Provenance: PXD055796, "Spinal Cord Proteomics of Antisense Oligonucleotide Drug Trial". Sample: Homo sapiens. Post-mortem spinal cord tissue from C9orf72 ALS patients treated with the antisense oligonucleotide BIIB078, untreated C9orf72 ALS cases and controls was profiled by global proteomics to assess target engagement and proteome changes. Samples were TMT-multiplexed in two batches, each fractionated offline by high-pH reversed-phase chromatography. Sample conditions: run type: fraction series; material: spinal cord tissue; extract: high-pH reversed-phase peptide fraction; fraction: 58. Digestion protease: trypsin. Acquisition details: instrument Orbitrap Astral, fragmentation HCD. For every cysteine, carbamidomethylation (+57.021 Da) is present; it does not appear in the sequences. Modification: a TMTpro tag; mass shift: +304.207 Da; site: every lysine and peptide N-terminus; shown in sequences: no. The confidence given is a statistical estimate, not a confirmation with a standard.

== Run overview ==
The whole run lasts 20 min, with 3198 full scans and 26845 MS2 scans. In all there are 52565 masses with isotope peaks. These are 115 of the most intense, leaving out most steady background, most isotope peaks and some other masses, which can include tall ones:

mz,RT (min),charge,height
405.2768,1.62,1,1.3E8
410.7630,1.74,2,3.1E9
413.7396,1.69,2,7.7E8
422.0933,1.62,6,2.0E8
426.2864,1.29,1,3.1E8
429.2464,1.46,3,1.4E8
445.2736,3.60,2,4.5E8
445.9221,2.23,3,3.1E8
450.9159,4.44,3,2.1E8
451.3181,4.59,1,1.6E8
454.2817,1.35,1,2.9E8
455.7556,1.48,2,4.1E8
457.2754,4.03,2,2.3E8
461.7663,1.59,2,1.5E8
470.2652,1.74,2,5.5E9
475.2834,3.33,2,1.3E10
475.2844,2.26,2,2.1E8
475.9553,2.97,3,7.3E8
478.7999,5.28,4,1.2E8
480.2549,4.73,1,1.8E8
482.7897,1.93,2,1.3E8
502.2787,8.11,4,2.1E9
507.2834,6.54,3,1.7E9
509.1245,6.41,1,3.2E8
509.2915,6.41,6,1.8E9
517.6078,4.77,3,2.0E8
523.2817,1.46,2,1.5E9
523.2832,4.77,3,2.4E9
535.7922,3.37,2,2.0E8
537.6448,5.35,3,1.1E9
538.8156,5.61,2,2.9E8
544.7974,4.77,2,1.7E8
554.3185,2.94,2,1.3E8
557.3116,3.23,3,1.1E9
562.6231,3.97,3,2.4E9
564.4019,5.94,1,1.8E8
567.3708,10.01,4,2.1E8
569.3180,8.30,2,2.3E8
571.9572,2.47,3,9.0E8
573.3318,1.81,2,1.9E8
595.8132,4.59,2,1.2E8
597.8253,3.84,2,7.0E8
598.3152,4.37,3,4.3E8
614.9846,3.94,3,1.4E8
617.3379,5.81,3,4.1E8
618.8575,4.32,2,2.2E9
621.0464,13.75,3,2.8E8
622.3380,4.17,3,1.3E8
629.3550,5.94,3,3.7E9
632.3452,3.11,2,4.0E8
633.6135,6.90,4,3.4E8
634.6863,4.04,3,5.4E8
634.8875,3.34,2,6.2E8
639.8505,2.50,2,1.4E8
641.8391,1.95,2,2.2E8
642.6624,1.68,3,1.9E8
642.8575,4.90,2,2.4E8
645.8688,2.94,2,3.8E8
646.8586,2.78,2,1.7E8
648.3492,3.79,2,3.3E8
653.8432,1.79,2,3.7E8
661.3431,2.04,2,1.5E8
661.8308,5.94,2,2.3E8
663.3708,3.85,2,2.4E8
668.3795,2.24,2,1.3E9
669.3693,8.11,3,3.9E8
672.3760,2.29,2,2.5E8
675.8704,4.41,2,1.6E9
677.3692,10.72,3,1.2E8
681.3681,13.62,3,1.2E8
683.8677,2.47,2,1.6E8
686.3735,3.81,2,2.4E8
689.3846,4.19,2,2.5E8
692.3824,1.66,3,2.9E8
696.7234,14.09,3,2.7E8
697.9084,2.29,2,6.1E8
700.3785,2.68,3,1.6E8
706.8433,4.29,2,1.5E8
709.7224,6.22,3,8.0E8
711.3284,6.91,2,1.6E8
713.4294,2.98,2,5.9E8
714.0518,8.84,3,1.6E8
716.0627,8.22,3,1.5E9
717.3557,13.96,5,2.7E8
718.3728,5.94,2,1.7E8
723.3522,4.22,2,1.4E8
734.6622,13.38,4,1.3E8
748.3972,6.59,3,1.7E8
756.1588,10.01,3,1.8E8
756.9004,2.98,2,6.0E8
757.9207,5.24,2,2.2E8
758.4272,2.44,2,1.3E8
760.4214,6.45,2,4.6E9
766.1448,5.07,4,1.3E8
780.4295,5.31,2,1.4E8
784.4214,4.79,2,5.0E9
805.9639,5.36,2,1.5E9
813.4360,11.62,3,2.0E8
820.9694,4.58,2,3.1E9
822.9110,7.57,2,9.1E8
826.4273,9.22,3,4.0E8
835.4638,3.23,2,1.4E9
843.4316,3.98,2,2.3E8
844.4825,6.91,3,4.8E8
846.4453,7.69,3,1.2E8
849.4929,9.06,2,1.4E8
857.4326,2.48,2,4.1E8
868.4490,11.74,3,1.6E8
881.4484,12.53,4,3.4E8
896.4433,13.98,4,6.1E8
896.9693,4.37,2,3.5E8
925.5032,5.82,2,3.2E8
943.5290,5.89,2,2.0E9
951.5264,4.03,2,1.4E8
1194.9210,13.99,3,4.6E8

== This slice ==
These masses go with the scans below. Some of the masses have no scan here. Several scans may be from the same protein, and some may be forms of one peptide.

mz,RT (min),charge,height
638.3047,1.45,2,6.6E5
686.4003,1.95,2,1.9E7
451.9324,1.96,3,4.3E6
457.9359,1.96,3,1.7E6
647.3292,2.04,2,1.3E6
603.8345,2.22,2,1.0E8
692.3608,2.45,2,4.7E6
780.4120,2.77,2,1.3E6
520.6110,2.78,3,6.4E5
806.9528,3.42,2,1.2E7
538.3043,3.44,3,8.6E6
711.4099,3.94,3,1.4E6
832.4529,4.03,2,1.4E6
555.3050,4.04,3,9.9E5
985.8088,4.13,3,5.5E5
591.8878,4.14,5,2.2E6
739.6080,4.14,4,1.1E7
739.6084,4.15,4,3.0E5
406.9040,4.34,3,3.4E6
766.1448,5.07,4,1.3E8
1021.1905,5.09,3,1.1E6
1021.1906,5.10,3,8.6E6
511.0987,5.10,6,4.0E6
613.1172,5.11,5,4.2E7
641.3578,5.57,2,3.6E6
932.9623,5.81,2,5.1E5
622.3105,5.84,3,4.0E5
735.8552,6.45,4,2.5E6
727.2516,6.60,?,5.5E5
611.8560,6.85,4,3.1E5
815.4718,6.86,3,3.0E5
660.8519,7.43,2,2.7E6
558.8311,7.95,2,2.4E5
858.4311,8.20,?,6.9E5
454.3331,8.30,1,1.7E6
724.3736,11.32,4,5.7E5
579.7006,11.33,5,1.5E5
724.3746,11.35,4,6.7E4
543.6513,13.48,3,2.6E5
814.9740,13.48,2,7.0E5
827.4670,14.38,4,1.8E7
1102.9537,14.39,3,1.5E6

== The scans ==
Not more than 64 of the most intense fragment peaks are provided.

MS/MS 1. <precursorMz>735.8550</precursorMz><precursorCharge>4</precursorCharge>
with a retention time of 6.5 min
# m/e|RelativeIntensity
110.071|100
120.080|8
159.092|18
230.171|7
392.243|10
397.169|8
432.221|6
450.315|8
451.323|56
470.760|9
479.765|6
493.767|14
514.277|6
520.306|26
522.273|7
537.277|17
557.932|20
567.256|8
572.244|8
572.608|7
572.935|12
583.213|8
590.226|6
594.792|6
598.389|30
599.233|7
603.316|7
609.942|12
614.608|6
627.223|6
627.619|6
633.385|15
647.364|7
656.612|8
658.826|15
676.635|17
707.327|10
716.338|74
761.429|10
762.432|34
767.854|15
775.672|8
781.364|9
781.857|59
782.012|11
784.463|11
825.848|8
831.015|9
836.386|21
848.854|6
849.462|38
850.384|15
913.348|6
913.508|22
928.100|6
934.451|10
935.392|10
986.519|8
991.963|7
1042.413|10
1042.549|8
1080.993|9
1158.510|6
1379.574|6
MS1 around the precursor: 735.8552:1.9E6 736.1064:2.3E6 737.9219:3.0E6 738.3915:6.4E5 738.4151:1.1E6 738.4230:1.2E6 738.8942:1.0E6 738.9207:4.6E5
Labelled peaks: 451.32 [y1 +K] | 598.39 [y2 +F] | 784.46 [y3 +W] | 913.51 [y4 +E] | 1042.55 [y5 +E] | 934.45 [y12++] | 392.24 [b1 +S] | 520.31 [b2 +Q] | 633.39 [b3 +L] | 762.43 [b4 +E] | 849.46 [b5 +S] | 986.52 [b6 +H] | 493.77 [b6++] | 537.28 [b7++ +S] | 594.79 [b8++ +D] | 658.83 [b9++ +Q] | 716.34 [b10++ +N(deam)] | 781.86 [b11++ +M] | 850.38 [b12++ +H] | 567.26 [b12+++] | 609.94 [b13+++ +Q] | 676.64 [b15+++ +AE] | 1080.99 [y15-H2O++] | 707.33 [b10-H2O++] | 110.07 [imm(H)] | 120.08 [imm(F)] | 159.09 [imm(W)]
Possible identities:
1. SQLESHSDQN(deam)MHQAEEWFK (95%)
Source protein: Neurofilament medium polypeptide (NEFM, P07197)

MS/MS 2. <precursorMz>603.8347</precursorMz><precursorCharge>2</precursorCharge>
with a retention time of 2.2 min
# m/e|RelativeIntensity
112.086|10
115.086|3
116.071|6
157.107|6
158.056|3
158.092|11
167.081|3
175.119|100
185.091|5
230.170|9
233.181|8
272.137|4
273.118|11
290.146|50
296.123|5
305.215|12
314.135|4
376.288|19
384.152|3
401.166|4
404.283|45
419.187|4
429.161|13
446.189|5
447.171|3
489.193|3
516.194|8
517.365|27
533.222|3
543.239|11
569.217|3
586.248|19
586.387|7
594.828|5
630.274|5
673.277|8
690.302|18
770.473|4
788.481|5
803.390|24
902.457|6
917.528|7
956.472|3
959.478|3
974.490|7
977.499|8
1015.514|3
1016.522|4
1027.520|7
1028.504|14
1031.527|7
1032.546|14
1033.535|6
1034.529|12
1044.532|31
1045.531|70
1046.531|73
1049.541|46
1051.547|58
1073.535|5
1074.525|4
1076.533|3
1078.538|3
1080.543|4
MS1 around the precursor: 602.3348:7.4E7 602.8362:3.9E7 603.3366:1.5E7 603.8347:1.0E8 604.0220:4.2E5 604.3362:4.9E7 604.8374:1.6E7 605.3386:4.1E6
Labelled peaks: 175.12 [y1 +R] | 290.15 [y2 +D] | 419.19 [y3 +E] | 690.30 [y6 +SPS] | 803.39 [y7 +I] | 404.28 [b1 +V] | 517.37 [b2 +I] | 788.48 [b5 +SPS] | 917.53 [b6 +E] | 1032.55 [b7 +D] | 157.11 [y1-H2O] | 158.09 [y1-NH3] | 272.14 [y2-H2O] | 273.12 [y2-NH3] | 489.19 [y4-NH3] | 586.25 [y5-NH3] | 673.28 [y6-NH3] | 586.39 [b3-H2O] | 770.47 [b5-H2O] | 376.29 [a1] | 594.83 [parent-H2O++] | 167.08 [internal SP-H2O] | 185.09 [internal SP] | 296.12 [internal PSE-H2O] | 314.14 [internal PSE] | 401.17 [internal SPSE] | 429.16 [internal PSED] | 112.09 [imm(R-NH3)] | 305.22 [intact tag]
Possible identities:
1. VISPSEDR (99%)
Source protein: Protein kinase C alpha type (PRKCA, P17252)

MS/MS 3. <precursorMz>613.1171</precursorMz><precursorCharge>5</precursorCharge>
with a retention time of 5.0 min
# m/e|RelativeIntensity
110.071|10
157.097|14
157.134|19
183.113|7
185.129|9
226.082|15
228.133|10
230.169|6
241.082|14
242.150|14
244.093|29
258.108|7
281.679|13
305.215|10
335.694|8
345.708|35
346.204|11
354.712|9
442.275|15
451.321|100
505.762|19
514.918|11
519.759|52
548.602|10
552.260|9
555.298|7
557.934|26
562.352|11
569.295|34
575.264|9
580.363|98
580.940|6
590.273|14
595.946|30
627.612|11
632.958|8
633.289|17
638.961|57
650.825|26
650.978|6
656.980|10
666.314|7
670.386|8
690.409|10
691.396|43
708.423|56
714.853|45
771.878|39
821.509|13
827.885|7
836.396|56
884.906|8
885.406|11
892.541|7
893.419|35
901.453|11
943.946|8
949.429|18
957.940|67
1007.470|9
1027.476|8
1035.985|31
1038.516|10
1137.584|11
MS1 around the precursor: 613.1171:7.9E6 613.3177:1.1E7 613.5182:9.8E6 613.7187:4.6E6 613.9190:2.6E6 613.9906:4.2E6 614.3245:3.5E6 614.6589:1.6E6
Labelled peaks: 451.32 [y1 +K] | 580.36 [y2 +E] | 708.42 [y3 +Q] | 354.71 [y3++] | 821.51 [y4 +I] | 892.54 [y5 +A] | 442.28 [b1 +H] | 670.39 [b3 +ID] | 335.69 [b3++] | 901.45 [b5 +CA] | 1038.52 [b6 +H] | 519.76 [b6++] | 1137.58 [b7 +V] | 569.30 [b7++] | 650.83 [b8++ +Y] | 714.85 [b9++ +Q] | 771.88 [b10++ +N] | 514.92 [b10+++] | 836.40 [b11++ +E] | 557.93 [b11+++] | 893.42 [b12++ +N] | 595.95 [b12+++] | 957.94 [b13++ +E] | 638.96 [b13+++] | 1007.47 [b14++ +V] | 1035.99 [b15++ +G] | 562.35 [y2-H2O] | 281.68 [y2-H2O++] | 690.41 [y3-H2O] | 691.40 [y3-NH3] | 345.71 [y3-H2O++] | 346.20 [y3-NH3++] | 827.89 [b11-NH3++] | 884.91 [b12-NH3++] | 949.43 [b13-NH3++] | 1027.48 [b15-NH3++] | 157.10 [internal VG] | 157.13 [internal AI-CO] | 185.13 [internal AI] | 226.08 [internal NE-H2O] | 228.13 [internal GVA] | 242.15 [internal IQ] | 244.09 [internal NE] | 258.11 [internal QE] | 110.07 [imm(H)] | 305.22 [intact tag] | 885.41 [b12-NH3++ 13C]
Possible identities:
1. HIDCAHVYQNENEVGVAIQEK (99%)
Source protein: Aldo-keto reductase family 1 member B1 (AKR1B1, P15121)

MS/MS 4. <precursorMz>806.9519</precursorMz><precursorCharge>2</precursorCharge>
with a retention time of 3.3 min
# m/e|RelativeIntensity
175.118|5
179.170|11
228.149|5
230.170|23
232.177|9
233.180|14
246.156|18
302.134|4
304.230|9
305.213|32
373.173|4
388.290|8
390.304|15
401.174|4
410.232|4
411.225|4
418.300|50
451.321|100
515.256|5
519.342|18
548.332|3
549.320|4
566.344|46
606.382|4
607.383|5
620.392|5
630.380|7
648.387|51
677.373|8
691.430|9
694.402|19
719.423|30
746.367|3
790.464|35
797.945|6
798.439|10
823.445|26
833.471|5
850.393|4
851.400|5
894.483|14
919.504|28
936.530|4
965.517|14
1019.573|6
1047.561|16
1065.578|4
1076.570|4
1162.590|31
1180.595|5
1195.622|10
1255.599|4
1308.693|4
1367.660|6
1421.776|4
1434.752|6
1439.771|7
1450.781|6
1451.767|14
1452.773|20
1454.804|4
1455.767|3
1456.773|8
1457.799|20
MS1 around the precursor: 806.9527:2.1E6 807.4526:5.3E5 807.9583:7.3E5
Labelled peaks: 451.32 [y1 +K] | 566.34 [y2 +N(deam)] | 694.40 [y3 +Q] | 823.45 [y4 +E] | 894.48 [y5 +A] | 965.52 [y6 +A] | 1195.62 [y8 +TE] | 418.30 [b1 +L] | 519.34 [b2 +T] | 648.39 [b3 +E] | 719.42 [b4 +A] | 790.46 [b5 +A] | 919.50 [b6 +E] | 1047.56 [b7 +Q] | 1162.59 [b8 +N(deam)] | 548.33 [y2-H2O] | 549.32 [y2-NH3] | 677.37 [y3-NH3] | 630.38 [b3-H2O] | 390.30 [a1] | 620.39 [a3] | 691.43 [a4] | 1019.57 [a7] | 797.95 [parent-H2O++] | 798.44 [parent-NH3++] | 302.13 [internal TEA] | 373.17 [internal TEAA] | 305.21 [intact tag]
Possible identities:
1. LTEAAEQN(deam)K (99%)
Source protein: Neurofilament medium polypeptide (NEFM, P07197)

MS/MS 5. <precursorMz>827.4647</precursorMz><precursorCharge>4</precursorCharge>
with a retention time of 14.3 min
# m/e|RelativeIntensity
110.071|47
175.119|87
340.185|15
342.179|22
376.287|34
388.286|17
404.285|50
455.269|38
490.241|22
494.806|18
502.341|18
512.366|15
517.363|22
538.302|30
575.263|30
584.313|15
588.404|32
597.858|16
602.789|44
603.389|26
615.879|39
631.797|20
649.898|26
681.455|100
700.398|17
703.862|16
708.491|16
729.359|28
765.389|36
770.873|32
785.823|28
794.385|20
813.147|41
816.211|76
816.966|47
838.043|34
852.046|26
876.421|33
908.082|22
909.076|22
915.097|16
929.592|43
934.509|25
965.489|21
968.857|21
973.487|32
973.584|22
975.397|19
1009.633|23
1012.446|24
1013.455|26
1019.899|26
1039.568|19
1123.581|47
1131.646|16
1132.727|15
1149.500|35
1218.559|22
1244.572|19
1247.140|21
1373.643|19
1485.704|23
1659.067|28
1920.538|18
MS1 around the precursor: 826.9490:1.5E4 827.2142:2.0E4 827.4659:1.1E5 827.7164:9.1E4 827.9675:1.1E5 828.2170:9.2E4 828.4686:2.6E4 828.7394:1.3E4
Labelled peaks: 175.12 [y1 +R] | 765.39 [y6] | 1012.45 [y8 +SC] | 1149.50 [y9 +H] | 575.26 [y9++] | 631.80 [y10++ +L] | 876.42 [y14++] | 973.49 [y16++ +PP] | 1247.14 [y18++ +DK] | 404.29 [b1 +V] | 517.36 [b2 +L] | 588.40 [b3 +A] | 929.59 [b6 +LLD] | 681.46 [b7++ +K] | 852.05 [b10++ +PPF] | 1244.57 [y10-H2O] | 1373.64 [y11-NH3] | 794.39 [y13-NH3++] | 376.29 [a1] | 342.18 [internal PPF] | 700.40 [internal PFLTQL] | 110.07 [imm(H)] | 1013.46 [y8 13C]
Possible identities:
1. VLALLDKPPFLTQLHSCFQTVDR (99%)
Source protein: Protein kinase C alpha type (PRKCA, P17252)

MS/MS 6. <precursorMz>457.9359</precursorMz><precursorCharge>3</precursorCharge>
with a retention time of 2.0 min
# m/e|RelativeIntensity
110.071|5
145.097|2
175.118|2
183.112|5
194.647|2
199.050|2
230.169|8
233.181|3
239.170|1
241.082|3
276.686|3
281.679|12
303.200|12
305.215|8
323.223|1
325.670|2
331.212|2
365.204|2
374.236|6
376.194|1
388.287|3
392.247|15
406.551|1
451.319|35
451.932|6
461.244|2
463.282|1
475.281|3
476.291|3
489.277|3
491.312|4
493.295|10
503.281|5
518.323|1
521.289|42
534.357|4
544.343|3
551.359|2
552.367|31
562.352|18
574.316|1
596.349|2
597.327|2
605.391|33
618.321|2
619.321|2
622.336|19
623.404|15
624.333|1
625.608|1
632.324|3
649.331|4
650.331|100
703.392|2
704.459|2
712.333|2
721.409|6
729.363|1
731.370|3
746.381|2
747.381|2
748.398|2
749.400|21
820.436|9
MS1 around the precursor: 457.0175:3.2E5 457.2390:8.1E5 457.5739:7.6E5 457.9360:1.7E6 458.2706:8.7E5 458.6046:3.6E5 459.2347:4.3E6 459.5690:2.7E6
Labelled peaks: 451.32 [y1 +K] | 552.37 [y2 +T] | 276.69 [y2++] | 623.40 [y3 +A] | 392.25 [b1 +S] | 521.29 [b2 +E] | 650.33 [b3 +E] | 749.40 [b4 +V] | 820.44 [b5 +A] | 534.36 [y2-H2O] | 605.39 [y3-H2O] | 303.20 [y3-H2O++] | 704.46 [y4-H2O] | 503.28 [b2-H2O] | 632.32 [b3-H2O] | 493.30 [a2] | 622.34 [a3] | 721.41 [a4] | 451.93 [parent-H2O+++] | 305.22 [intact tag]
Possible identities:
1. SEEVATK (99%)
Source protein: Neurofilament medium polypeptide (NEFM, P07197)
Probably mixed in: STMQELNSR/3 at m/z 457.24, with 175.12 [y1] | 376.19 [y3] | 489.28 [y4] | 618.32 [y5] | 624.33 [b3] | 746.38 [y6]

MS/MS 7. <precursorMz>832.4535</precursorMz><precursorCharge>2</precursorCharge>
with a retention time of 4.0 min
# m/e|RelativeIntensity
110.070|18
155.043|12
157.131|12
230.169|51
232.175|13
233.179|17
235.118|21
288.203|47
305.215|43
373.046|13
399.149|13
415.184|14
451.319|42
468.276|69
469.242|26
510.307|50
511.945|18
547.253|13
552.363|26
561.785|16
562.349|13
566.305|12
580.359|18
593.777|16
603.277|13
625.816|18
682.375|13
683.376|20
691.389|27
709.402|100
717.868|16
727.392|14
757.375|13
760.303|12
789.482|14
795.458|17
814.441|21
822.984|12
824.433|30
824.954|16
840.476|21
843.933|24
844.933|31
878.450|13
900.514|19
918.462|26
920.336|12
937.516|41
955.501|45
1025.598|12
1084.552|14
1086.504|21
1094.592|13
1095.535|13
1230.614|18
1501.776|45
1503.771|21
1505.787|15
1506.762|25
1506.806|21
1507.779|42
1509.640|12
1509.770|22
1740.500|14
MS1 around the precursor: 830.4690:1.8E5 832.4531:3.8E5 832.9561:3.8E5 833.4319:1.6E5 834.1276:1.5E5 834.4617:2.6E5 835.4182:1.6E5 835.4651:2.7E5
Labelled peaks: 451.32 [y1 +K] | 580.36 [y2 +E] | 709.40 [y3 +E] | 824.43 [y4 +D] | 937.52 [y5 +L] | 468.28 [b1 +Y] | 727.39 [b4 +GTT] | 840.48 [b5 +L] | 955.50 [b6 +D] | 1084.55 [b7 +E] | 562.35 [y2-H2O] | 691.39 [y3-H2O] | 305.22 [intact tag]
Possible identities:
1. YGTTLDEEK (99%)
Source protein: Teneurin-4 (TENM4, Q6N022)

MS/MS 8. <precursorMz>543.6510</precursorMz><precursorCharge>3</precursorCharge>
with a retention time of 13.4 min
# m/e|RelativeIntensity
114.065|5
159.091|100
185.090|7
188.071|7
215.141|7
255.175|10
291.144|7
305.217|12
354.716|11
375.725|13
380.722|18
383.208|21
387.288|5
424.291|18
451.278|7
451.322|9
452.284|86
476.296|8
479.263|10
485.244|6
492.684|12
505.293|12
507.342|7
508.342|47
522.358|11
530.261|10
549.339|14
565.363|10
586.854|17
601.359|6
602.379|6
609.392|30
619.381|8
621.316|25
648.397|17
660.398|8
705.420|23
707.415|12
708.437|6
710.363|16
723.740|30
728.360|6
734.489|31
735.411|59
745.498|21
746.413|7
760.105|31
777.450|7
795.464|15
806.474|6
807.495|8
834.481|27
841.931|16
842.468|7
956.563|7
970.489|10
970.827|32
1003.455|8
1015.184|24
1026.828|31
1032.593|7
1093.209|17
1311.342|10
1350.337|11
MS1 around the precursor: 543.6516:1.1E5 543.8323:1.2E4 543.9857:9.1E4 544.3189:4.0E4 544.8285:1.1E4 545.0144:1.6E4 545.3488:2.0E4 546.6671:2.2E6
Labelled peaks: 451.32 [y1 +K] | 508.34 [y2 +G] | 609.39 [y3 +T] | 795.46 [y4 +W] | 452.28 [b1 +F] | 549.34 [b2 +P] | 735.41 [b3 +W] | 834.48 [b4 +V] | 777.45 [y4-H2O] | 424.29 [a1] | 707.42 [a3] | 383.21 [internal PWV] | 159.09 [imm(W)] | 305.22 [intact tag]
Possible identities:
1. FPWVWTGK (99%)
Source protein: Sacsin (SACS, Q9NZJ4)

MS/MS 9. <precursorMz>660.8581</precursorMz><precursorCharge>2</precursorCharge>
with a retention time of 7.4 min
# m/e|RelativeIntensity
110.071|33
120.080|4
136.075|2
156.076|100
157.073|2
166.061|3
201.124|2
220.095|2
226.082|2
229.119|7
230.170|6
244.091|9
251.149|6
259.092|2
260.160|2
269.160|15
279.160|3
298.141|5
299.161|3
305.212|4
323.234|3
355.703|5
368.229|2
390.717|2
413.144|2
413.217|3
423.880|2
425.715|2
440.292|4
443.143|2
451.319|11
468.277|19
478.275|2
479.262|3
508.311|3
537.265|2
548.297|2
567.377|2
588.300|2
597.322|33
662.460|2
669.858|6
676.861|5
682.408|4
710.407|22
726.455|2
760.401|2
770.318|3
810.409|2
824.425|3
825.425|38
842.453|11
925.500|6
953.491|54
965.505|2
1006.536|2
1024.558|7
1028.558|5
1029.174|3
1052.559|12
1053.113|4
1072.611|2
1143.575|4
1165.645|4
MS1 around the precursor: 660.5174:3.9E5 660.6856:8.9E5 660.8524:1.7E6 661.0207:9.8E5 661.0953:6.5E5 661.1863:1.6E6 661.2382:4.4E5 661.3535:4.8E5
Labelled peaks: 156.08 [y1 +H] | 269.16 [y2 +L] | 368.23 [y3 +V] | 468.28 [b1 +Y] | 597.32 [b2 +E] | 710.41 [b3 +L] | 825.43 [b4 +D] | 953.49 [b5 +Q] | 1052.56 [b6 +V] | 1165.65 [b7 +L] | 251.15 [y2-H2O] | 478.28 [y4-H2O] | 479.26 [y4-NH3] | 682.41 [a3] | 925.50 [a5] | 1024.56 [a6] | 201.12 [internal LD-CO] | 229.12 [internal LD] | 244.09 [internal DQ] | 110.07 [imm(H)] | 136.08 [imm(Y)] | 305.21 [intact tag]
Possible identities:
1. YELDQVLH (99%)
Source protein: Inactive rhomboid protein 2 (RHBDF2, Q6PJF5)

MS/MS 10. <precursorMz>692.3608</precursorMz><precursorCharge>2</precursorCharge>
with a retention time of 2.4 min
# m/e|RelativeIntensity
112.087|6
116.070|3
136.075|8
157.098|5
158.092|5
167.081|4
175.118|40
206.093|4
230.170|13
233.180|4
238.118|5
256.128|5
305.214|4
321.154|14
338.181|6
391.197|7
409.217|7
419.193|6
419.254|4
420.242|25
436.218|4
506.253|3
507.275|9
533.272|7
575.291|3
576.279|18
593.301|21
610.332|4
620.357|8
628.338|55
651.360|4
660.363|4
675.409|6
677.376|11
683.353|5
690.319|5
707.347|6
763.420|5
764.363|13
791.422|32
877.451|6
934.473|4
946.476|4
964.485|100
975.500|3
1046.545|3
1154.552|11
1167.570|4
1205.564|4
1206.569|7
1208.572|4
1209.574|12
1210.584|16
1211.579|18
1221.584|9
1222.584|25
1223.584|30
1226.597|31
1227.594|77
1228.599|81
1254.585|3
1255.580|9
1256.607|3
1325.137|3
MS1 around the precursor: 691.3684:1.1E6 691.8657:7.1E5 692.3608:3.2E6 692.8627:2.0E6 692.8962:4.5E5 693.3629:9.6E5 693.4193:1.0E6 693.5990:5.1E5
Labelled peaks: 175.12 [y1 +R] | 338.18 [y2 +Y] | 409.22 [y3 +A] | 593.30 [y5 +PS] | 707.35 [y6 +N] | 764.36 [y7 +G] | 877.45 [y8 +L] | 964.49 [y9 +S] | 420.24 [b1 +D] | 507.28 [b2 +S] | 620.36 [b3 +L] | 677.38 [b4 +G] | 791.42 [b5 +N] | 975.50 [b7 +PS] | 1046.55 [b8 +A] | 158.09 [y1-NH3] | 321.15 [y2-NH3] | 575.29 [y5-H2O] | 576.28 [y5-NH3] | 690.32 [y6-NH3] | 946.48 [y9-H2O] | 763.42 [a5] | 683.35 [parent-H2O++] | 238.12 [internal PSA-H2O] | 256.13 [internal PSA] | 419.19 [internal PSAY] | 112.09 [imm(R-NH3)] | 136.08 [imm(Y)] | 305.21 [intact tag]
Possible identities:
1. DSLGNPSAYR (99%)
Source protein: Neurofilament medium polypeptide (NEFM, P07197)

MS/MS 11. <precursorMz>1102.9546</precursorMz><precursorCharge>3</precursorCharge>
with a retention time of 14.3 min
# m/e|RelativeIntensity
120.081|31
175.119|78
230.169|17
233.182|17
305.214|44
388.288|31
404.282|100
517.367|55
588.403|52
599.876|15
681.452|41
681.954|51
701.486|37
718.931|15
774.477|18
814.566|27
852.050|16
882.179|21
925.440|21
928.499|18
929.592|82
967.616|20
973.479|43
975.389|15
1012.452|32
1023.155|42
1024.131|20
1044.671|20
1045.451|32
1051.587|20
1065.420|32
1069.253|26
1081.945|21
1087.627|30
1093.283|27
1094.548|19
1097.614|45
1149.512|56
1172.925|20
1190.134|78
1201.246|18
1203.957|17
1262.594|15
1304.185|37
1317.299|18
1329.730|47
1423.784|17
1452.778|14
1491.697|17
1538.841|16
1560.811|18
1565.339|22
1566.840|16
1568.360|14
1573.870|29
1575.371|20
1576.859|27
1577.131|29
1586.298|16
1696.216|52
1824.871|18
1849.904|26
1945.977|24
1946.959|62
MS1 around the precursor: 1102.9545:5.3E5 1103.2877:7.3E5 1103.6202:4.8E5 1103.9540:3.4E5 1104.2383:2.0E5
Same neutral mass as scan 5, in a different charge state and at about the same time. The peaks in common include scan 5's b3, b6, b7++, b10++, y1, y8, y9 and y16++.
Labelled peaks: 175.12 [y1 +R] | 1012.45 [y8] | 1149.51 [y9 +H] | 1262.59 [y10 +L] | 1491.70 [y12 +TQ] | 1945.98 [y16] | 973.48 [y16++] | 404.28 [b1 +V] | 517.37 [b2 +L] | 588.40 [b3 +A] | 701.49 [b4 +L] | 814.57 [b5 +L] | 929.59 [b6 +D] | 681.45 [b7++ +K] | 852.05 [b10++ +PPF] | 774.48 [internal KPPF] | 120.08 [imm(F)] | 305.21 [intact tag] | 681.95 [b7++ 13C]
Possible identities:
1. VLALLDKPPFLTQLHSCFQTVDR (99%)
Source protein: Protein kinase C alpha type (PRKCA, P17252)

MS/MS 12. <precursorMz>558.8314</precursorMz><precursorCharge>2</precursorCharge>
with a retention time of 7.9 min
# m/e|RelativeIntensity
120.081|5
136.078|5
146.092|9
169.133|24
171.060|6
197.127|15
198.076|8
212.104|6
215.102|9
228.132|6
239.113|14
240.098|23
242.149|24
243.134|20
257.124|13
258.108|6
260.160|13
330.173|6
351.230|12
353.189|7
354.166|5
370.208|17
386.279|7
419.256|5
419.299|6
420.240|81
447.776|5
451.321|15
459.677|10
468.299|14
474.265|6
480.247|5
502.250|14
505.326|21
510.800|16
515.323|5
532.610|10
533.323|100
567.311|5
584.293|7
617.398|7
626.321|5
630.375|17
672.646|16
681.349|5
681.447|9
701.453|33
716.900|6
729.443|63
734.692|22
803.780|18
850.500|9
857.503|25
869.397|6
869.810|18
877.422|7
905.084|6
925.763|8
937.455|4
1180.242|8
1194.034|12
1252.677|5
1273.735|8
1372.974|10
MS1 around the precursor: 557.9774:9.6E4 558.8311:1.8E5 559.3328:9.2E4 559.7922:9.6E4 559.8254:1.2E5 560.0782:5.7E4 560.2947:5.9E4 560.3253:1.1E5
Labelled peaks: 260.16 [y2 +QI] | 420.24 [b1 +D] | 533.32 [b2 +I] | 630.38 [b3 +P] | 729.44 [b4 +V] | 857.50 [b5 +Q] | 242.15 [y2-H2O] | 243.13 [y2-NH3] | 370.21 [y3-H2O] | 567.31 [y5-NH3] | 505.33 [a2] | 701.45 [a4]
Possible identities:
1. DIPVQQI (95%)
Source protein: Sacsin (SACS, Q9NZJ4)

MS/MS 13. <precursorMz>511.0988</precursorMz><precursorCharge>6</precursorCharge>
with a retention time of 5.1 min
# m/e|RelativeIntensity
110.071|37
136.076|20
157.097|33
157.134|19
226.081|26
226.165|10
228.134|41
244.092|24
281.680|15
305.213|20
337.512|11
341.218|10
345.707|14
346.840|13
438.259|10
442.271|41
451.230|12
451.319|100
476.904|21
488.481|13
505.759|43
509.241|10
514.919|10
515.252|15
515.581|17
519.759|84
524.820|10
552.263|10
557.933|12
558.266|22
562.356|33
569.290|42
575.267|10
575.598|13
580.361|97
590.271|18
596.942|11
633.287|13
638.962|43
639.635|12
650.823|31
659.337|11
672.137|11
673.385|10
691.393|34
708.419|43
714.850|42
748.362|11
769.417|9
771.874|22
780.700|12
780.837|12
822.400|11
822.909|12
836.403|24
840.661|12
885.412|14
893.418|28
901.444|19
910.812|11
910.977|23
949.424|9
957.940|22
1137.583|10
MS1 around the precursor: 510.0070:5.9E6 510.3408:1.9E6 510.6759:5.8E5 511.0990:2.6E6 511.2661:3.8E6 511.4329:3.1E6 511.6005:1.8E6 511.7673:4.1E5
Same neutral mass as scan 3, at another charge and at about the same time. The peaks in common include that scan's b11++, b11+++, b12++, b13++, b13+++, y1, y2 and y3.
Labelled peaks: 451.32 [y1 +K] | 226.17 [y1++] | 580.36 [y2 +E] | 708.42 [y3 +Q] | 524.82 [y7++] | 442.27 [b1 +H] | 901.44 [b5] | 451.23 [b5++] | 519.76 [b6++ +H] | 346.84 [b6+++] | 1137.58 [b7 +V] | 569.29 [b7++] | 650.82 [b8++ +Y] | 714.85 [b9++ +Q] | 476.90 [b9+++] | 771.87 [b10++ +N] | 514.92 [b10+++] | 836.40 [b11++ +E] | 557.93 [b11+++] | 893.42 [b12++ +N] | 957.94 [b13++ +E] | 638.96 [b13+++] | 562.36 [y2-H2O] | 281.68 [y2-H2O++] | 691.39 [y3-NH3] | 345.71 [y3-H2O++] | 438.26 [y5-NH3++] | 949.42 [b13-NH3++] | 157.10 [internal VG] | 226.08 [internal NE-H2O] | 228.13 [internal GVA] | 244.09 [internal NE] | 341.22 [internal GVAI] | 110.07 [imm(H)] | 136.08 [imm(Y)] | 305.21 [intact tag] | 515.25 [b10+++ 13C] | 558.27 [b11+++ 13C]
Possible identities:
1. HIDCAHVYQNENEVGVAIQEK (99%)
Source protein: Aldo-keto reductase family 1 member B1 (AKR1B1, P15121)

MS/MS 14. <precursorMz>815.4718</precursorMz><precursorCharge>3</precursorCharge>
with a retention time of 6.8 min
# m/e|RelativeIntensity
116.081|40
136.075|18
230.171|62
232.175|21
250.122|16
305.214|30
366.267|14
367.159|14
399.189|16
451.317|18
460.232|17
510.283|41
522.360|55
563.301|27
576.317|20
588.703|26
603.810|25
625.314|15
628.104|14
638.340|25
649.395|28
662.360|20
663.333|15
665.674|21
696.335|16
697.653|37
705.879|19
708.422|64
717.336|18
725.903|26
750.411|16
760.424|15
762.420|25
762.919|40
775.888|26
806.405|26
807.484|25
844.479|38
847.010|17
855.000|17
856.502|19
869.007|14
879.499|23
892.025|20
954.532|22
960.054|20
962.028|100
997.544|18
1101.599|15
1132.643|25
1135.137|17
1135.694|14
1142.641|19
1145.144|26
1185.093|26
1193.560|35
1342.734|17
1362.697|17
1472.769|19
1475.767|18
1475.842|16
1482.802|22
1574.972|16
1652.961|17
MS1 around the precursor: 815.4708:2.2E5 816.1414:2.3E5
Labelled peaks: 451.32 [y1 +K] | 522.36 [y2 +A] | 708.42 [y4 +AD] | 807.48 [y5 +V] | 856.50 [y10++] | 892.03 [y11++ +A] | 563.30 [b2 +EE] | 662.36 [b3 +V] | 762.92 [b8++] | 869.01 [b10++ +LV] | 962.03 [b12++ +AD] | 997.54 [b13++ +A] | 305.21 [intact tag]
Possible identities:
1. EEVATKEELVADAK (99%)
Source protein: Neurofilament medium polypeptide (NEFM, P07197)

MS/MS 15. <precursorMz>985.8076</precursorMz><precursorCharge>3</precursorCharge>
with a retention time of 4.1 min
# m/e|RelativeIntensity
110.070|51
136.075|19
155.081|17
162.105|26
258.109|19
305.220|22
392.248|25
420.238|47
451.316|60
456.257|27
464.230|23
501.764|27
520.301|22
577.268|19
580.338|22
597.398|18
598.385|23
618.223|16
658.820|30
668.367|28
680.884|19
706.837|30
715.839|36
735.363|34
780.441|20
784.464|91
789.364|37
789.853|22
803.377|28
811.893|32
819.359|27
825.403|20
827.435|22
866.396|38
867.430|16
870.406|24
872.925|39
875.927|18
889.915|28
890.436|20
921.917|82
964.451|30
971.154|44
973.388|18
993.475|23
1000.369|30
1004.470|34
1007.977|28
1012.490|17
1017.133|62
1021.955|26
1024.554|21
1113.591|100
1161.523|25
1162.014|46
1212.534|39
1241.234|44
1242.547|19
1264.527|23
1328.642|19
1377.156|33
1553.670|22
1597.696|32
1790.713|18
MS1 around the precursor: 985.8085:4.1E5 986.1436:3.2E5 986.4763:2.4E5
Compared with scan 1, the neutral mass is about 15.01 Da heavier. Shared peaks include that scan's b1, b2, b9++, y1, y2 and y3. Moved by the same mass, divided by the ion's charge: that scan's b11++ to 789.36.
Labelled peaks: 451.32 [y1 +K] | 598.39 [y2 +F] | 784.46 [y3 +W] | 1113.59 [y6 +AEE] | 1162.01 [y16++] | 392.25 [b1 +S] | 520.30 [b2 +Q] | 658.82 [b9++] | 715.84 [b10++ +N] | 789.36 [b11++ +M(ox)] | 921.92 [b13++ +HQ] | 1021.96 [b15++ +AE] | 706.84 [b10-H2O++] | 110.07 [imm(H)]
Possible identities:
1. SQLESHSDQNM(ox)HQAEEWFK (99%)
Source protein: Neurofilament medium polypeptide (NEFM, P07197)

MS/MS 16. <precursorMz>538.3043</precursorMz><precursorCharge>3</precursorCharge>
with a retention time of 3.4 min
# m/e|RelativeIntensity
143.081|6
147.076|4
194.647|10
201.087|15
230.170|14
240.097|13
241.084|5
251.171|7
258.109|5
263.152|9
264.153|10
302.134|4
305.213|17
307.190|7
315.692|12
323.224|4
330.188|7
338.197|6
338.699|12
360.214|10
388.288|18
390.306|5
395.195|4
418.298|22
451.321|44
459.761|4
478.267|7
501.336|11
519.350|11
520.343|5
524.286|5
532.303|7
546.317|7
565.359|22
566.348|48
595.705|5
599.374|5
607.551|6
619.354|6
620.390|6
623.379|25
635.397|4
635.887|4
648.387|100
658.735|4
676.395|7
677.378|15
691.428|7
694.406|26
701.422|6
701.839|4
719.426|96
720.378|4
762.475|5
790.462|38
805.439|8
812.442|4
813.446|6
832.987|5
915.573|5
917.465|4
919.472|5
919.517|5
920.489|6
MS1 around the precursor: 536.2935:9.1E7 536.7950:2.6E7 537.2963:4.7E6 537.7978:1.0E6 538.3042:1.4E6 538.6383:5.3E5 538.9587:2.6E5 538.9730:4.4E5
Same neutral mass as scan 4, in a different charge state and at about the same time. Shared peaks include scan 4's b1, b2, b3, b4, b5, y1, y2 and y3.
Labelled peaks: 451.32 [y1 +K] | 566.35 [y2 +N(deam)] | 694.41 [y3 +Q] | 418.30 [b1 +L] | 519.35 [b2 +T] | 648.39 [b3 +E] | 719.43 [b4 +A] | 790.46 [b5 +A] | 676.40 [y3-H2O] | 677.38 [y3-NH3] | 805.44 [y4-H2O] | 501.34 [b2-H2O] | 701.42 [b4-H2O] | 390.31 [a1] | 620.39 [a3] | 691.43 [a4] | 532.30 [parent-H2O+++] | 143.08 [internal AA] | 201.09 [internal EA] | 240.10 [internal EQ-H2O] | 258.11 [internal EQ] | 302.13 [internal TEA] | 305.21 [intact tag]
Possible identities:
1. LTEAAEQN(deam)K (98%)
Source protein: Neurofilament medium polypeptide (NEFM, P07197)

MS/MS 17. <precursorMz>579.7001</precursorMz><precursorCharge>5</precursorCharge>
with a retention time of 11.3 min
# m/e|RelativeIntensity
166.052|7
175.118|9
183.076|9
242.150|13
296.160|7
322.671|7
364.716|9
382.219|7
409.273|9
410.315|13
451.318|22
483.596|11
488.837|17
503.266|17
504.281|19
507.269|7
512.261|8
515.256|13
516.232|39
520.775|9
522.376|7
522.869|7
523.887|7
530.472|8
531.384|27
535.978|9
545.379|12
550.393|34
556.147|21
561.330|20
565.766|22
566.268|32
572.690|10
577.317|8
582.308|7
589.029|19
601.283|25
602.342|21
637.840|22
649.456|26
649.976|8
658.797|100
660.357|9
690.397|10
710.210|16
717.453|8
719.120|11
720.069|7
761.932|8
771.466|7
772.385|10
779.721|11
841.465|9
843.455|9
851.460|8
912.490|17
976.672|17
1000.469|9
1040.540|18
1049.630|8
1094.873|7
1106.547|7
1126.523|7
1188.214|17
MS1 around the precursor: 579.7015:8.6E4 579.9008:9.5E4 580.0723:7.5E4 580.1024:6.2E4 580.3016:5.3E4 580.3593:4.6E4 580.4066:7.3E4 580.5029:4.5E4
Labelled peaks: 175.12 [y1 +R] | 504.28 [y4 +TVE] | 912.49 [y8] | 1040.54 [y9 +Q] | 520.78 [y9++] | 577.32 [y10++ +I] | 507.27 [b2 +SN(deam)] | 322.67 [b3++ +H] | 516.23 [b6++ +EEE] | 565.77 [b7++ +V] | 601.28 [b8++ +A] | 658.80 [b9++ +D] | 512.26 [y9-NH3++]
Possible identities:
1. SN(deam)HEEEVADLLAQIQASHITVER (95%)
Source protein: Neurofilament medium polypeptide (NEFM, P07197)

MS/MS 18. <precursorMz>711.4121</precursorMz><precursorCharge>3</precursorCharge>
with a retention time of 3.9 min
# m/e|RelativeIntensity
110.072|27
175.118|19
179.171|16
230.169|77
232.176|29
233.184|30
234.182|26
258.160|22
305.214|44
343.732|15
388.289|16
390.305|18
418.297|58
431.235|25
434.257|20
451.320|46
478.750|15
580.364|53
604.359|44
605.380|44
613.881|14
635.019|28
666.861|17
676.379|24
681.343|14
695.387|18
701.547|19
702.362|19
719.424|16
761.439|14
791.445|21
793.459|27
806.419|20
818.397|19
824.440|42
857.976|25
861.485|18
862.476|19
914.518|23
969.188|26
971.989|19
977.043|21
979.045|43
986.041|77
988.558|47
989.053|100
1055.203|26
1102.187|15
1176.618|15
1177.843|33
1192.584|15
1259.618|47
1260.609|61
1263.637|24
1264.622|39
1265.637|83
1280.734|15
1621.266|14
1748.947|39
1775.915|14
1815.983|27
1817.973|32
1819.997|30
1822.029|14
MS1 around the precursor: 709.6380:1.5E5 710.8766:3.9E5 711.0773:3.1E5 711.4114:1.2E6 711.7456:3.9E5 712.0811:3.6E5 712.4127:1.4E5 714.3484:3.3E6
Labelled peaks: 451.32 [y1 +K] | 580.36 [y2 +E] | 695.39 [y3 +D] | 824.44 [y4 +E] | 793.46 [y8++] | 857.98 [y9++ +E] | 418.30 [b1 +I] | 676.38 [b3 +EE] | 605.38 [b5++ +TK] | 719.42 [b7++ +VE] | 806.42 [y4-H2O] | 390.31 [a1] | 305.21 [intact tag]
Possible identities:
1. IEETKVEDEK (99%)
Source protein: Neurofilament medium polypeptide (NEFM, P07197)

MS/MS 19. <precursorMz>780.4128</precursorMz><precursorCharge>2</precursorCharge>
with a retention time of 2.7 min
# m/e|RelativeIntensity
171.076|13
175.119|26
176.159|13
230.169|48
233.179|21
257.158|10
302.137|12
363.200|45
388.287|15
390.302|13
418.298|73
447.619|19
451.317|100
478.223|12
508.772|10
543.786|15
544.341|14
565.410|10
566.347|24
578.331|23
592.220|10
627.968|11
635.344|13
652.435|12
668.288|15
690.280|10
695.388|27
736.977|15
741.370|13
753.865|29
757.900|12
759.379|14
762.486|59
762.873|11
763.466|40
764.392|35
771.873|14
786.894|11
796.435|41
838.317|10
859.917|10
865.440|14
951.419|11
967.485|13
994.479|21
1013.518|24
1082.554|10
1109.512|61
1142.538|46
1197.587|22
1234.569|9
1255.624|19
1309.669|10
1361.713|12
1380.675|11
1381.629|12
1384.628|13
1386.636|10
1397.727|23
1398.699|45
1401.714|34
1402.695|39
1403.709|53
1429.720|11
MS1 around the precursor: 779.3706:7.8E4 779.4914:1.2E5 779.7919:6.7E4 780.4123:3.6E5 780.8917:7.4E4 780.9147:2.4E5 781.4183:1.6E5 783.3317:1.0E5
Labelled peaks: 451.32 [y1 +K] | 566.35 [y2 +D] | 695.39 [y3 +E] | 796.44 [y4 +T] | 1142.54 [y7 +CGE] | 418.30 [b1 +L] | 578.33 [b2 +C] | 635.34 [b3 +G] | 764.39 [b4 +E] | 865.44 [b5 +T] | 994.48 [b6 +E] | 1109.51 [b7 +D] | 390.30 [a1]
Possible identities:
1. LCGETEDK (99%)
Source protein: Rho GTPase-activating protein 44 (ARHGAP44, Q17R89)

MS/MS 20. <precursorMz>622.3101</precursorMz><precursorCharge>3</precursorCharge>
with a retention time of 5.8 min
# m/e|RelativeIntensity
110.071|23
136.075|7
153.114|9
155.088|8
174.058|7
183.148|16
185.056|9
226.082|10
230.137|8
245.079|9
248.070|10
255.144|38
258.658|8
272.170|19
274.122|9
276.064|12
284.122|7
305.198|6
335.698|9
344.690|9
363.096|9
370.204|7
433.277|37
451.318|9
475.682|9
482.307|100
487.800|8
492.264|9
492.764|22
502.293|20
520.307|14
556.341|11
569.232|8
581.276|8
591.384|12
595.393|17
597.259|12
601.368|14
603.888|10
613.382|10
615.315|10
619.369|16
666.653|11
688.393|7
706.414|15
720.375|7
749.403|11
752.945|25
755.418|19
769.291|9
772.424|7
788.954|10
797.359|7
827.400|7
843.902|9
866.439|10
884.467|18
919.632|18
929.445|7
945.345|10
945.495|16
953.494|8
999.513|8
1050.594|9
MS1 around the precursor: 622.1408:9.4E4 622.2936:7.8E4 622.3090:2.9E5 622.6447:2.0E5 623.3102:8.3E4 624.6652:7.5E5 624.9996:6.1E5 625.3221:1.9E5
Labelled peaks: 272.17 [y2 +PR] | 482.31 [y4 +PL] | 595.39 [y5 +I] | 755.42 [y6 +C] | 884.47 [y7 +E] | 433.28 [b1 +Q] | 520.31 [b2 +S] | 619.37 [b3 +V] | 706.41 [b4 +S] | 866.44 [b5 +C] | 255.14 [y2-NH3] | 502.29 [b2-H2O] | 601.37 [b3-H2O] | 688.39 [b4-H2O] | 591.38 [a3] | 245.08 [internal DE] | 248.07 [internal SC] | 274.12 [internal CI] | 276.06 [internal CD] | 363.10 [internal SCD]
Possible identities:
1. QSVSCDECIPLPR (99%)
Source protein: Serine/threonine-protein phosphatase 2A activator (PTPA, Q15257)

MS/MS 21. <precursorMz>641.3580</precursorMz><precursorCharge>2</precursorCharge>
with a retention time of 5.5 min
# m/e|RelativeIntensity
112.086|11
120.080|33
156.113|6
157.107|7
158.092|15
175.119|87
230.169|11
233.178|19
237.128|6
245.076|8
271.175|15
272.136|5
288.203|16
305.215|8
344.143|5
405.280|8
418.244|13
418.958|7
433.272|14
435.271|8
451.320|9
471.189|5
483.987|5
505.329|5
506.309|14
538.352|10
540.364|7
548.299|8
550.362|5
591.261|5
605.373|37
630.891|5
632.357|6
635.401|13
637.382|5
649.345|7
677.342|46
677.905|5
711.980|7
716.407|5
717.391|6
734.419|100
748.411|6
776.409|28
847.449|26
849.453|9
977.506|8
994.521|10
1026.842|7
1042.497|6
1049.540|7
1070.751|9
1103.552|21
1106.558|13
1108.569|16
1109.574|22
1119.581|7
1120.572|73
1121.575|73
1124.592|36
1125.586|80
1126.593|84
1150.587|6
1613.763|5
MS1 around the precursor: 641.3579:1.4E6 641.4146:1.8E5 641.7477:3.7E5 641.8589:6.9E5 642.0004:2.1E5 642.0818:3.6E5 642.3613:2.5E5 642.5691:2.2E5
Labelled peaks: 175.12 [y1 +R] | 288.20 [y2 +L] | 435.27 [y3 +F] | 506.31 [y4 +A] | 605.37 [y5 +V] | 734.42 [y6 +E] | 849.45 [y7 +D] | 433.27 [b1 +Q] | 548.30 [b2 +D] | 677.34 [b3 +E] | 776.41 [b4 +V] | 847.45 [b5 +A] | 994.52 [b6 +F] | 157.11 [y1-H2O] | 158.09 [y1-NH3] | 271.18 [y2-NH3] | 418.24 [y3-NH3] | 716.41 [y6-H2O] | 717.39 [y6-NH3] | 405.28 [a1] | 649.35 [a3] | 748.41 [a4] | 632.36 [parent-H2O++] | 245.08 [internal DE] | 344.14 [internal DEV] | 112.09 [imm(R-NH3)] | 120.08 [imm(F)] | 305.22 [intact tag]
Possible identities:
1. QDEVAFLR (99%)
Source protein: Neurofilament medium polypeptide (NEFM, P07197)

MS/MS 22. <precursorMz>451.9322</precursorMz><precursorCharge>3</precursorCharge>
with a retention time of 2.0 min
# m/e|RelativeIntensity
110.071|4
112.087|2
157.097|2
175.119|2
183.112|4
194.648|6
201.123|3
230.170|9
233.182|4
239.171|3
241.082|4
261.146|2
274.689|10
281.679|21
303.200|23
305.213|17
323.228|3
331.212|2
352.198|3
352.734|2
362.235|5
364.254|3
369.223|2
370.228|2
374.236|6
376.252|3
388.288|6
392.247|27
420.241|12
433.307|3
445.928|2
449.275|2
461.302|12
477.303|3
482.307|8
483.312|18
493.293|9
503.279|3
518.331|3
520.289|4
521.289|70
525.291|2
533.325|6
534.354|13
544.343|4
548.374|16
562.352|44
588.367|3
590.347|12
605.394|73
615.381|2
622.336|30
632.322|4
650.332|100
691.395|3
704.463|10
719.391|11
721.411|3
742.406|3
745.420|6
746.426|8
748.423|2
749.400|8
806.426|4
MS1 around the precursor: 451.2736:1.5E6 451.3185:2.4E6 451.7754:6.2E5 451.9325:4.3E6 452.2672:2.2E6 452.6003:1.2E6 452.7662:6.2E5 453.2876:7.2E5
Compared with scan 6, the neutral mass is about 18.01 Da lighter. Recurring here: scan 6's b1, b2, b3 and b4. Shifted by that mass: scan 6's y2 to 534.35, y3 to 605.39.
Labelled peaks: 534.35 [y2 +T(-h2o)K] | 605.39 [y3 +A] | 303.20 [y3++] | 704.46 [y4 +V] | 352.73 [y4++] | 392.25 [b1 +S] | 521.29 [b2 +E] | 650.33 [b3 +E] | 749.40 [b4 +V] | 433.31 [y1-H2O] | 588.37 [y3-NH3] | 503.28 [b2-H2O] | 632.32 [b3-H2O] | 364.25 [a1] | 493.29 [a2] | 622.34 [a3] | 445.93 [parent-H2O+++] | 305.21 [intact tag]
Possible identities:
1. SEEVAT(-h2o)K (90%)
Source protein: Neurofilament medium polypeptide (NEFM, P07197)

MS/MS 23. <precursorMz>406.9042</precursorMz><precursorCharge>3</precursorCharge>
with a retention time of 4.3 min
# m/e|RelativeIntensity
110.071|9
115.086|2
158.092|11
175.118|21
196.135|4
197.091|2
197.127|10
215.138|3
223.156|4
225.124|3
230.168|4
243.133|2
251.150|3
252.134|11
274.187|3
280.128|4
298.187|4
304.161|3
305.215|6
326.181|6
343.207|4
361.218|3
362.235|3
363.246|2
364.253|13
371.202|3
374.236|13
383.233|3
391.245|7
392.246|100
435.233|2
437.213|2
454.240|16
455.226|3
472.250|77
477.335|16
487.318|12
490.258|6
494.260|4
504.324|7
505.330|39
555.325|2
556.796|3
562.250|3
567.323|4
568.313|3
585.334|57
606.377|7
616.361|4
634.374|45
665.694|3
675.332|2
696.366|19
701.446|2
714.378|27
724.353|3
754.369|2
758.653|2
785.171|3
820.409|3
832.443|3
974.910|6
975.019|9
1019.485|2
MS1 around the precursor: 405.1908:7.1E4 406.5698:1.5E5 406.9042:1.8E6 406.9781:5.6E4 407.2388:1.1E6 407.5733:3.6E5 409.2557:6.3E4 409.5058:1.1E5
Labelled peaks: -
Possible identities: unknown

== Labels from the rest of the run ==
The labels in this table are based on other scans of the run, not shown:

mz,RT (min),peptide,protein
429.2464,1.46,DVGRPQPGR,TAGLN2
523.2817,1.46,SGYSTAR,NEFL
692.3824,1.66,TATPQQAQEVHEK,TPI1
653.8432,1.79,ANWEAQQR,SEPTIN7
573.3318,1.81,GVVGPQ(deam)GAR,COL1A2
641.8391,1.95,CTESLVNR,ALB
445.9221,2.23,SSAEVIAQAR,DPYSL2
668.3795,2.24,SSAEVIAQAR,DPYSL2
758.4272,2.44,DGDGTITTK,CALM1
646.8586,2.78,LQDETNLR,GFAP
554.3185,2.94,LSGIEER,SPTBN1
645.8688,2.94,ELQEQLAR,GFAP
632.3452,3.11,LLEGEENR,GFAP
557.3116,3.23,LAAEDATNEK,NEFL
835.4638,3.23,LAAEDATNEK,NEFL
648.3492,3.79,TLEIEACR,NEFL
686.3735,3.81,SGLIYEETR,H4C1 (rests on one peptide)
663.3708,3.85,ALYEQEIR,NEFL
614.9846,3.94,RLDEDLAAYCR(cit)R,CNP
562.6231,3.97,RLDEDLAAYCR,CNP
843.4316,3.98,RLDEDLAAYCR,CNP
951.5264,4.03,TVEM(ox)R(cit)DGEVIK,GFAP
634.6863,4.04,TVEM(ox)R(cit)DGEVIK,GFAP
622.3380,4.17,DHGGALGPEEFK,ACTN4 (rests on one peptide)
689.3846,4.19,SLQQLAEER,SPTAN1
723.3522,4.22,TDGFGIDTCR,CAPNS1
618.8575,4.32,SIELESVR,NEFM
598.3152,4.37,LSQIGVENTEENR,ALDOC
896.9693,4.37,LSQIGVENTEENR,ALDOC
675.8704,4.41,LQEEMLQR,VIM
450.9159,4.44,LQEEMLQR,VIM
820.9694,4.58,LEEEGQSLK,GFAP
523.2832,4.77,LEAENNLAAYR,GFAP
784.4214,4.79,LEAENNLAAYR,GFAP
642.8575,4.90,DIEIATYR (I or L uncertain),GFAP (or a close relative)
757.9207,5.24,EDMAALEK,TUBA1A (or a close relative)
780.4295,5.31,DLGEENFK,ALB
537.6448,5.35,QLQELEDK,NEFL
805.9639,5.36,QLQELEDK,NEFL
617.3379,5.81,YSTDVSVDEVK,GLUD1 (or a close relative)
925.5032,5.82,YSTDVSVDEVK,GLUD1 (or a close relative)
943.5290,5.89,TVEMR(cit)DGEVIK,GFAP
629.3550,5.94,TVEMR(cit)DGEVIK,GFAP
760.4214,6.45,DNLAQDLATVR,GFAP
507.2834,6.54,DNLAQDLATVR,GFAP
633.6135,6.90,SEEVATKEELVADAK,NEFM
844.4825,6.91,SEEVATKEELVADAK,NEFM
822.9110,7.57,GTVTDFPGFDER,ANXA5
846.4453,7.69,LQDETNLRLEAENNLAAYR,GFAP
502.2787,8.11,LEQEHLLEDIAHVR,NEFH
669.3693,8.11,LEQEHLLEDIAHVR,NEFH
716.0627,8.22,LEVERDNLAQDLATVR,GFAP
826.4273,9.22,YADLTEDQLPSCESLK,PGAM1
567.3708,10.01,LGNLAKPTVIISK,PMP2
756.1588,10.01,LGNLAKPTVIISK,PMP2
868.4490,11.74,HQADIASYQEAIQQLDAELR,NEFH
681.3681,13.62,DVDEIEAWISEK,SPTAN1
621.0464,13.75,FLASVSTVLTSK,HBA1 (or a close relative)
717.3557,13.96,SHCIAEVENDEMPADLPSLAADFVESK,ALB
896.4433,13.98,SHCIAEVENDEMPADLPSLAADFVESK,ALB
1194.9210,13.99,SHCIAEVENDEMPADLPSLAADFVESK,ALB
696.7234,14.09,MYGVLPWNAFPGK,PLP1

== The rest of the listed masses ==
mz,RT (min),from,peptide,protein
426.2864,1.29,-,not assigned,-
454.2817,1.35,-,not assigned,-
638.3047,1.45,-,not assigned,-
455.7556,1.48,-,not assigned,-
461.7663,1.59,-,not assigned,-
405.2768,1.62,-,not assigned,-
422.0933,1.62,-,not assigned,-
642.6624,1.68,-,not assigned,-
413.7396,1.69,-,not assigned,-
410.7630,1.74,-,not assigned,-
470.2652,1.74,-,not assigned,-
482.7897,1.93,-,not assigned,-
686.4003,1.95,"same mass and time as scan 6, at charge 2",SEEVATK,NEFM
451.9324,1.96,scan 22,SEEVAT(-h2o)K,NEFM
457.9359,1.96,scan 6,SEEVATK,NEFM
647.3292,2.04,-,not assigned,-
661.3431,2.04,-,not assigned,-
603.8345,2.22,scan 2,VISPSEDR,PRKCA
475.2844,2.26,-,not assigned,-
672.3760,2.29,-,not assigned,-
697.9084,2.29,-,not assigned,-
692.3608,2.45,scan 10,DSLGNPSAYR,NEFM
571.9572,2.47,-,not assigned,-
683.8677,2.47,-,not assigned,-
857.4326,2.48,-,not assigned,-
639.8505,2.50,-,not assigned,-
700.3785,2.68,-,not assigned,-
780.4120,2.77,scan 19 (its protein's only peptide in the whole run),LCGETEDK,ARHGAP44 (rests on one peptide)
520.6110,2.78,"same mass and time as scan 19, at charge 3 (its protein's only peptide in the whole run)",LCGETEDK,ARHGAP44 (rests on one peptide)
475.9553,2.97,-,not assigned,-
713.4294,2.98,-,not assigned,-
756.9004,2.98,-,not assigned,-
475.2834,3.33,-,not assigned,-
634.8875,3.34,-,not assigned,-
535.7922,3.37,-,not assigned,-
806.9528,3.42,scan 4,LTEAAEQN(deam)K,NEFM
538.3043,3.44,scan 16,LTEAAEQN(deam)K,NEFM
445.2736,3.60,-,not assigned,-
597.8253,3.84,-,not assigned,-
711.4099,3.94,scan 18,IEETKVEDEK,NEFM
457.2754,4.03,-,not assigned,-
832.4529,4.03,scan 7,YGTTLDEEK,TENM4
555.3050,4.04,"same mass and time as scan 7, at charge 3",YGTTLDEEK,TENM4
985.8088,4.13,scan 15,SQLESHSDQNM(ox)HQAEEWFK,NEFM
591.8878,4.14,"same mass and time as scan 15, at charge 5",SQLESHSDQNM(ox)HQAEEWFK,NEFM
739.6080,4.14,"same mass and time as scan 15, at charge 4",SQLESHSDQNM(ox)HQAEEWFK,NEFM
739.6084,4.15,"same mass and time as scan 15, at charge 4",SQLESHSDQNM(ox)HQAEEWFK,NEFM
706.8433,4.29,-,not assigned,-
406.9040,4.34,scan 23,not assigned,-
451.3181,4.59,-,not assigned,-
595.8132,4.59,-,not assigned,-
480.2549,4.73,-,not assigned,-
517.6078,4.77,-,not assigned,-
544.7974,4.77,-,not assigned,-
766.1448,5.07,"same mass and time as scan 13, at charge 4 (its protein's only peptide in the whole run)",HIDCAHVYQNENEVGVAIQEK,AKR1B1 (rests on one peptide)
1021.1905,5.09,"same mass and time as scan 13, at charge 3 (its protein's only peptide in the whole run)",HIDCAHVYQNENEVGVAIQEK,AKR1B1 (rests on one peptide)
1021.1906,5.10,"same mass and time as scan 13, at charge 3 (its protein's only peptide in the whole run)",HIDCAHVYQNENEVGVAIQEK,AKR1B1 (rests on one peptide)
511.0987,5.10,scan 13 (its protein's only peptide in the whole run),HIDCAHVYQNENEVGVAIQEK,AKR1B1 (rests on one peptide)
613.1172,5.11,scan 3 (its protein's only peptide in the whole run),HIDCAHVYQNENEVGVAIQEK,AKR1B1 (rests on one peptide)
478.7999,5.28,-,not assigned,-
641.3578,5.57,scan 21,QDEVAFLR,NEFM
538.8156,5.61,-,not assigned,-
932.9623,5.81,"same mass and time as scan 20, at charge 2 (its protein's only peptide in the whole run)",QSVSCDECIPLPR,PTPA (rests on one peptide)
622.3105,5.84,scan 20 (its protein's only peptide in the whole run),QSVSCDECIPLPR,PTPA (rests on one peptide)
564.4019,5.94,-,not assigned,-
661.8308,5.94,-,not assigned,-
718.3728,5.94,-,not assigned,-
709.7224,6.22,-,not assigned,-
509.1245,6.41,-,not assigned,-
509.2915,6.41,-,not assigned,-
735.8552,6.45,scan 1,SQLESHSDQN(deam)MHQAEEWFK,NEFM
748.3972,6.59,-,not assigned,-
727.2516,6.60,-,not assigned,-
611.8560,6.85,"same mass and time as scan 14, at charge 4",EEVATKEELVADAK,NEFM
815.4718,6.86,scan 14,EEVATKEELVADAK,NEFM
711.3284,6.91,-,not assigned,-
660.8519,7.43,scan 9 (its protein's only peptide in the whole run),YELDQVLH,RHBDF2 (rests on one peptide)
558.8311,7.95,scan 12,DIPVQQI,SACS
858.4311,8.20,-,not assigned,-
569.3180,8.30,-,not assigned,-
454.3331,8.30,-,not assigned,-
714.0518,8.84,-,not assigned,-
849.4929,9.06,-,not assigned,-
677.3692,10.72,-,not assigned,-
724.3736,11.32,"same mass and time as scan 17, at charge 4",SN(deam)HEEEVADLLAQIQASHITVER,NEFM
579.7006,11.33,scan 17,SN(deam)HEEEVADLLAQIQASHITVER,NEFM
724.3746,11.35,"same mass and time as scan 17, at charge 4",SN(deam)HEEEVADLLAQIQASHITVER,NEFM
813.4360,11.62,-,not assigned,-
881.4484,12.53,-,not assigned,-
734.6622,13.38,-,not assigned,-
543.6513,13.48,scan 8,FPWVWTGK,SACS
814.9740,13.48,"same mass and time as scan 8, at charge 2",FPWVWTGK,SACS
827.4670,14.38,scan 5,VLALLDKPPFLTQLHSCFQTVDR,PRKCA
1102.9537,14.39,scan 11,VLALLDKPPFLTQLHSCFQTVDR,PRKCA

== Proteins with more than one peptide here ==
- Scans 1, 4, 6, 10, 14, 15, 16, 17, 18, 21 and 22: 8 peptides of Neurofilament medium polypeptide (NEFM, P07197). These scans cover residues 6-15, 228-258, 275-293, 299-307, 457-466 and 592-606 of its 916 residues.
- Scans 2, 5 and 11: 2 peptides of Protein kinase C alpha type (PRKCA, P17252). These scans cover residues 317-324 and 390-412 of its 672 residues.
- Scans 8 and 12: 2 peptides of Sacsin (SACS, Q9NZJ4). These scans cover residues 1275-1282 and 2796-2802 of its 4579 residues.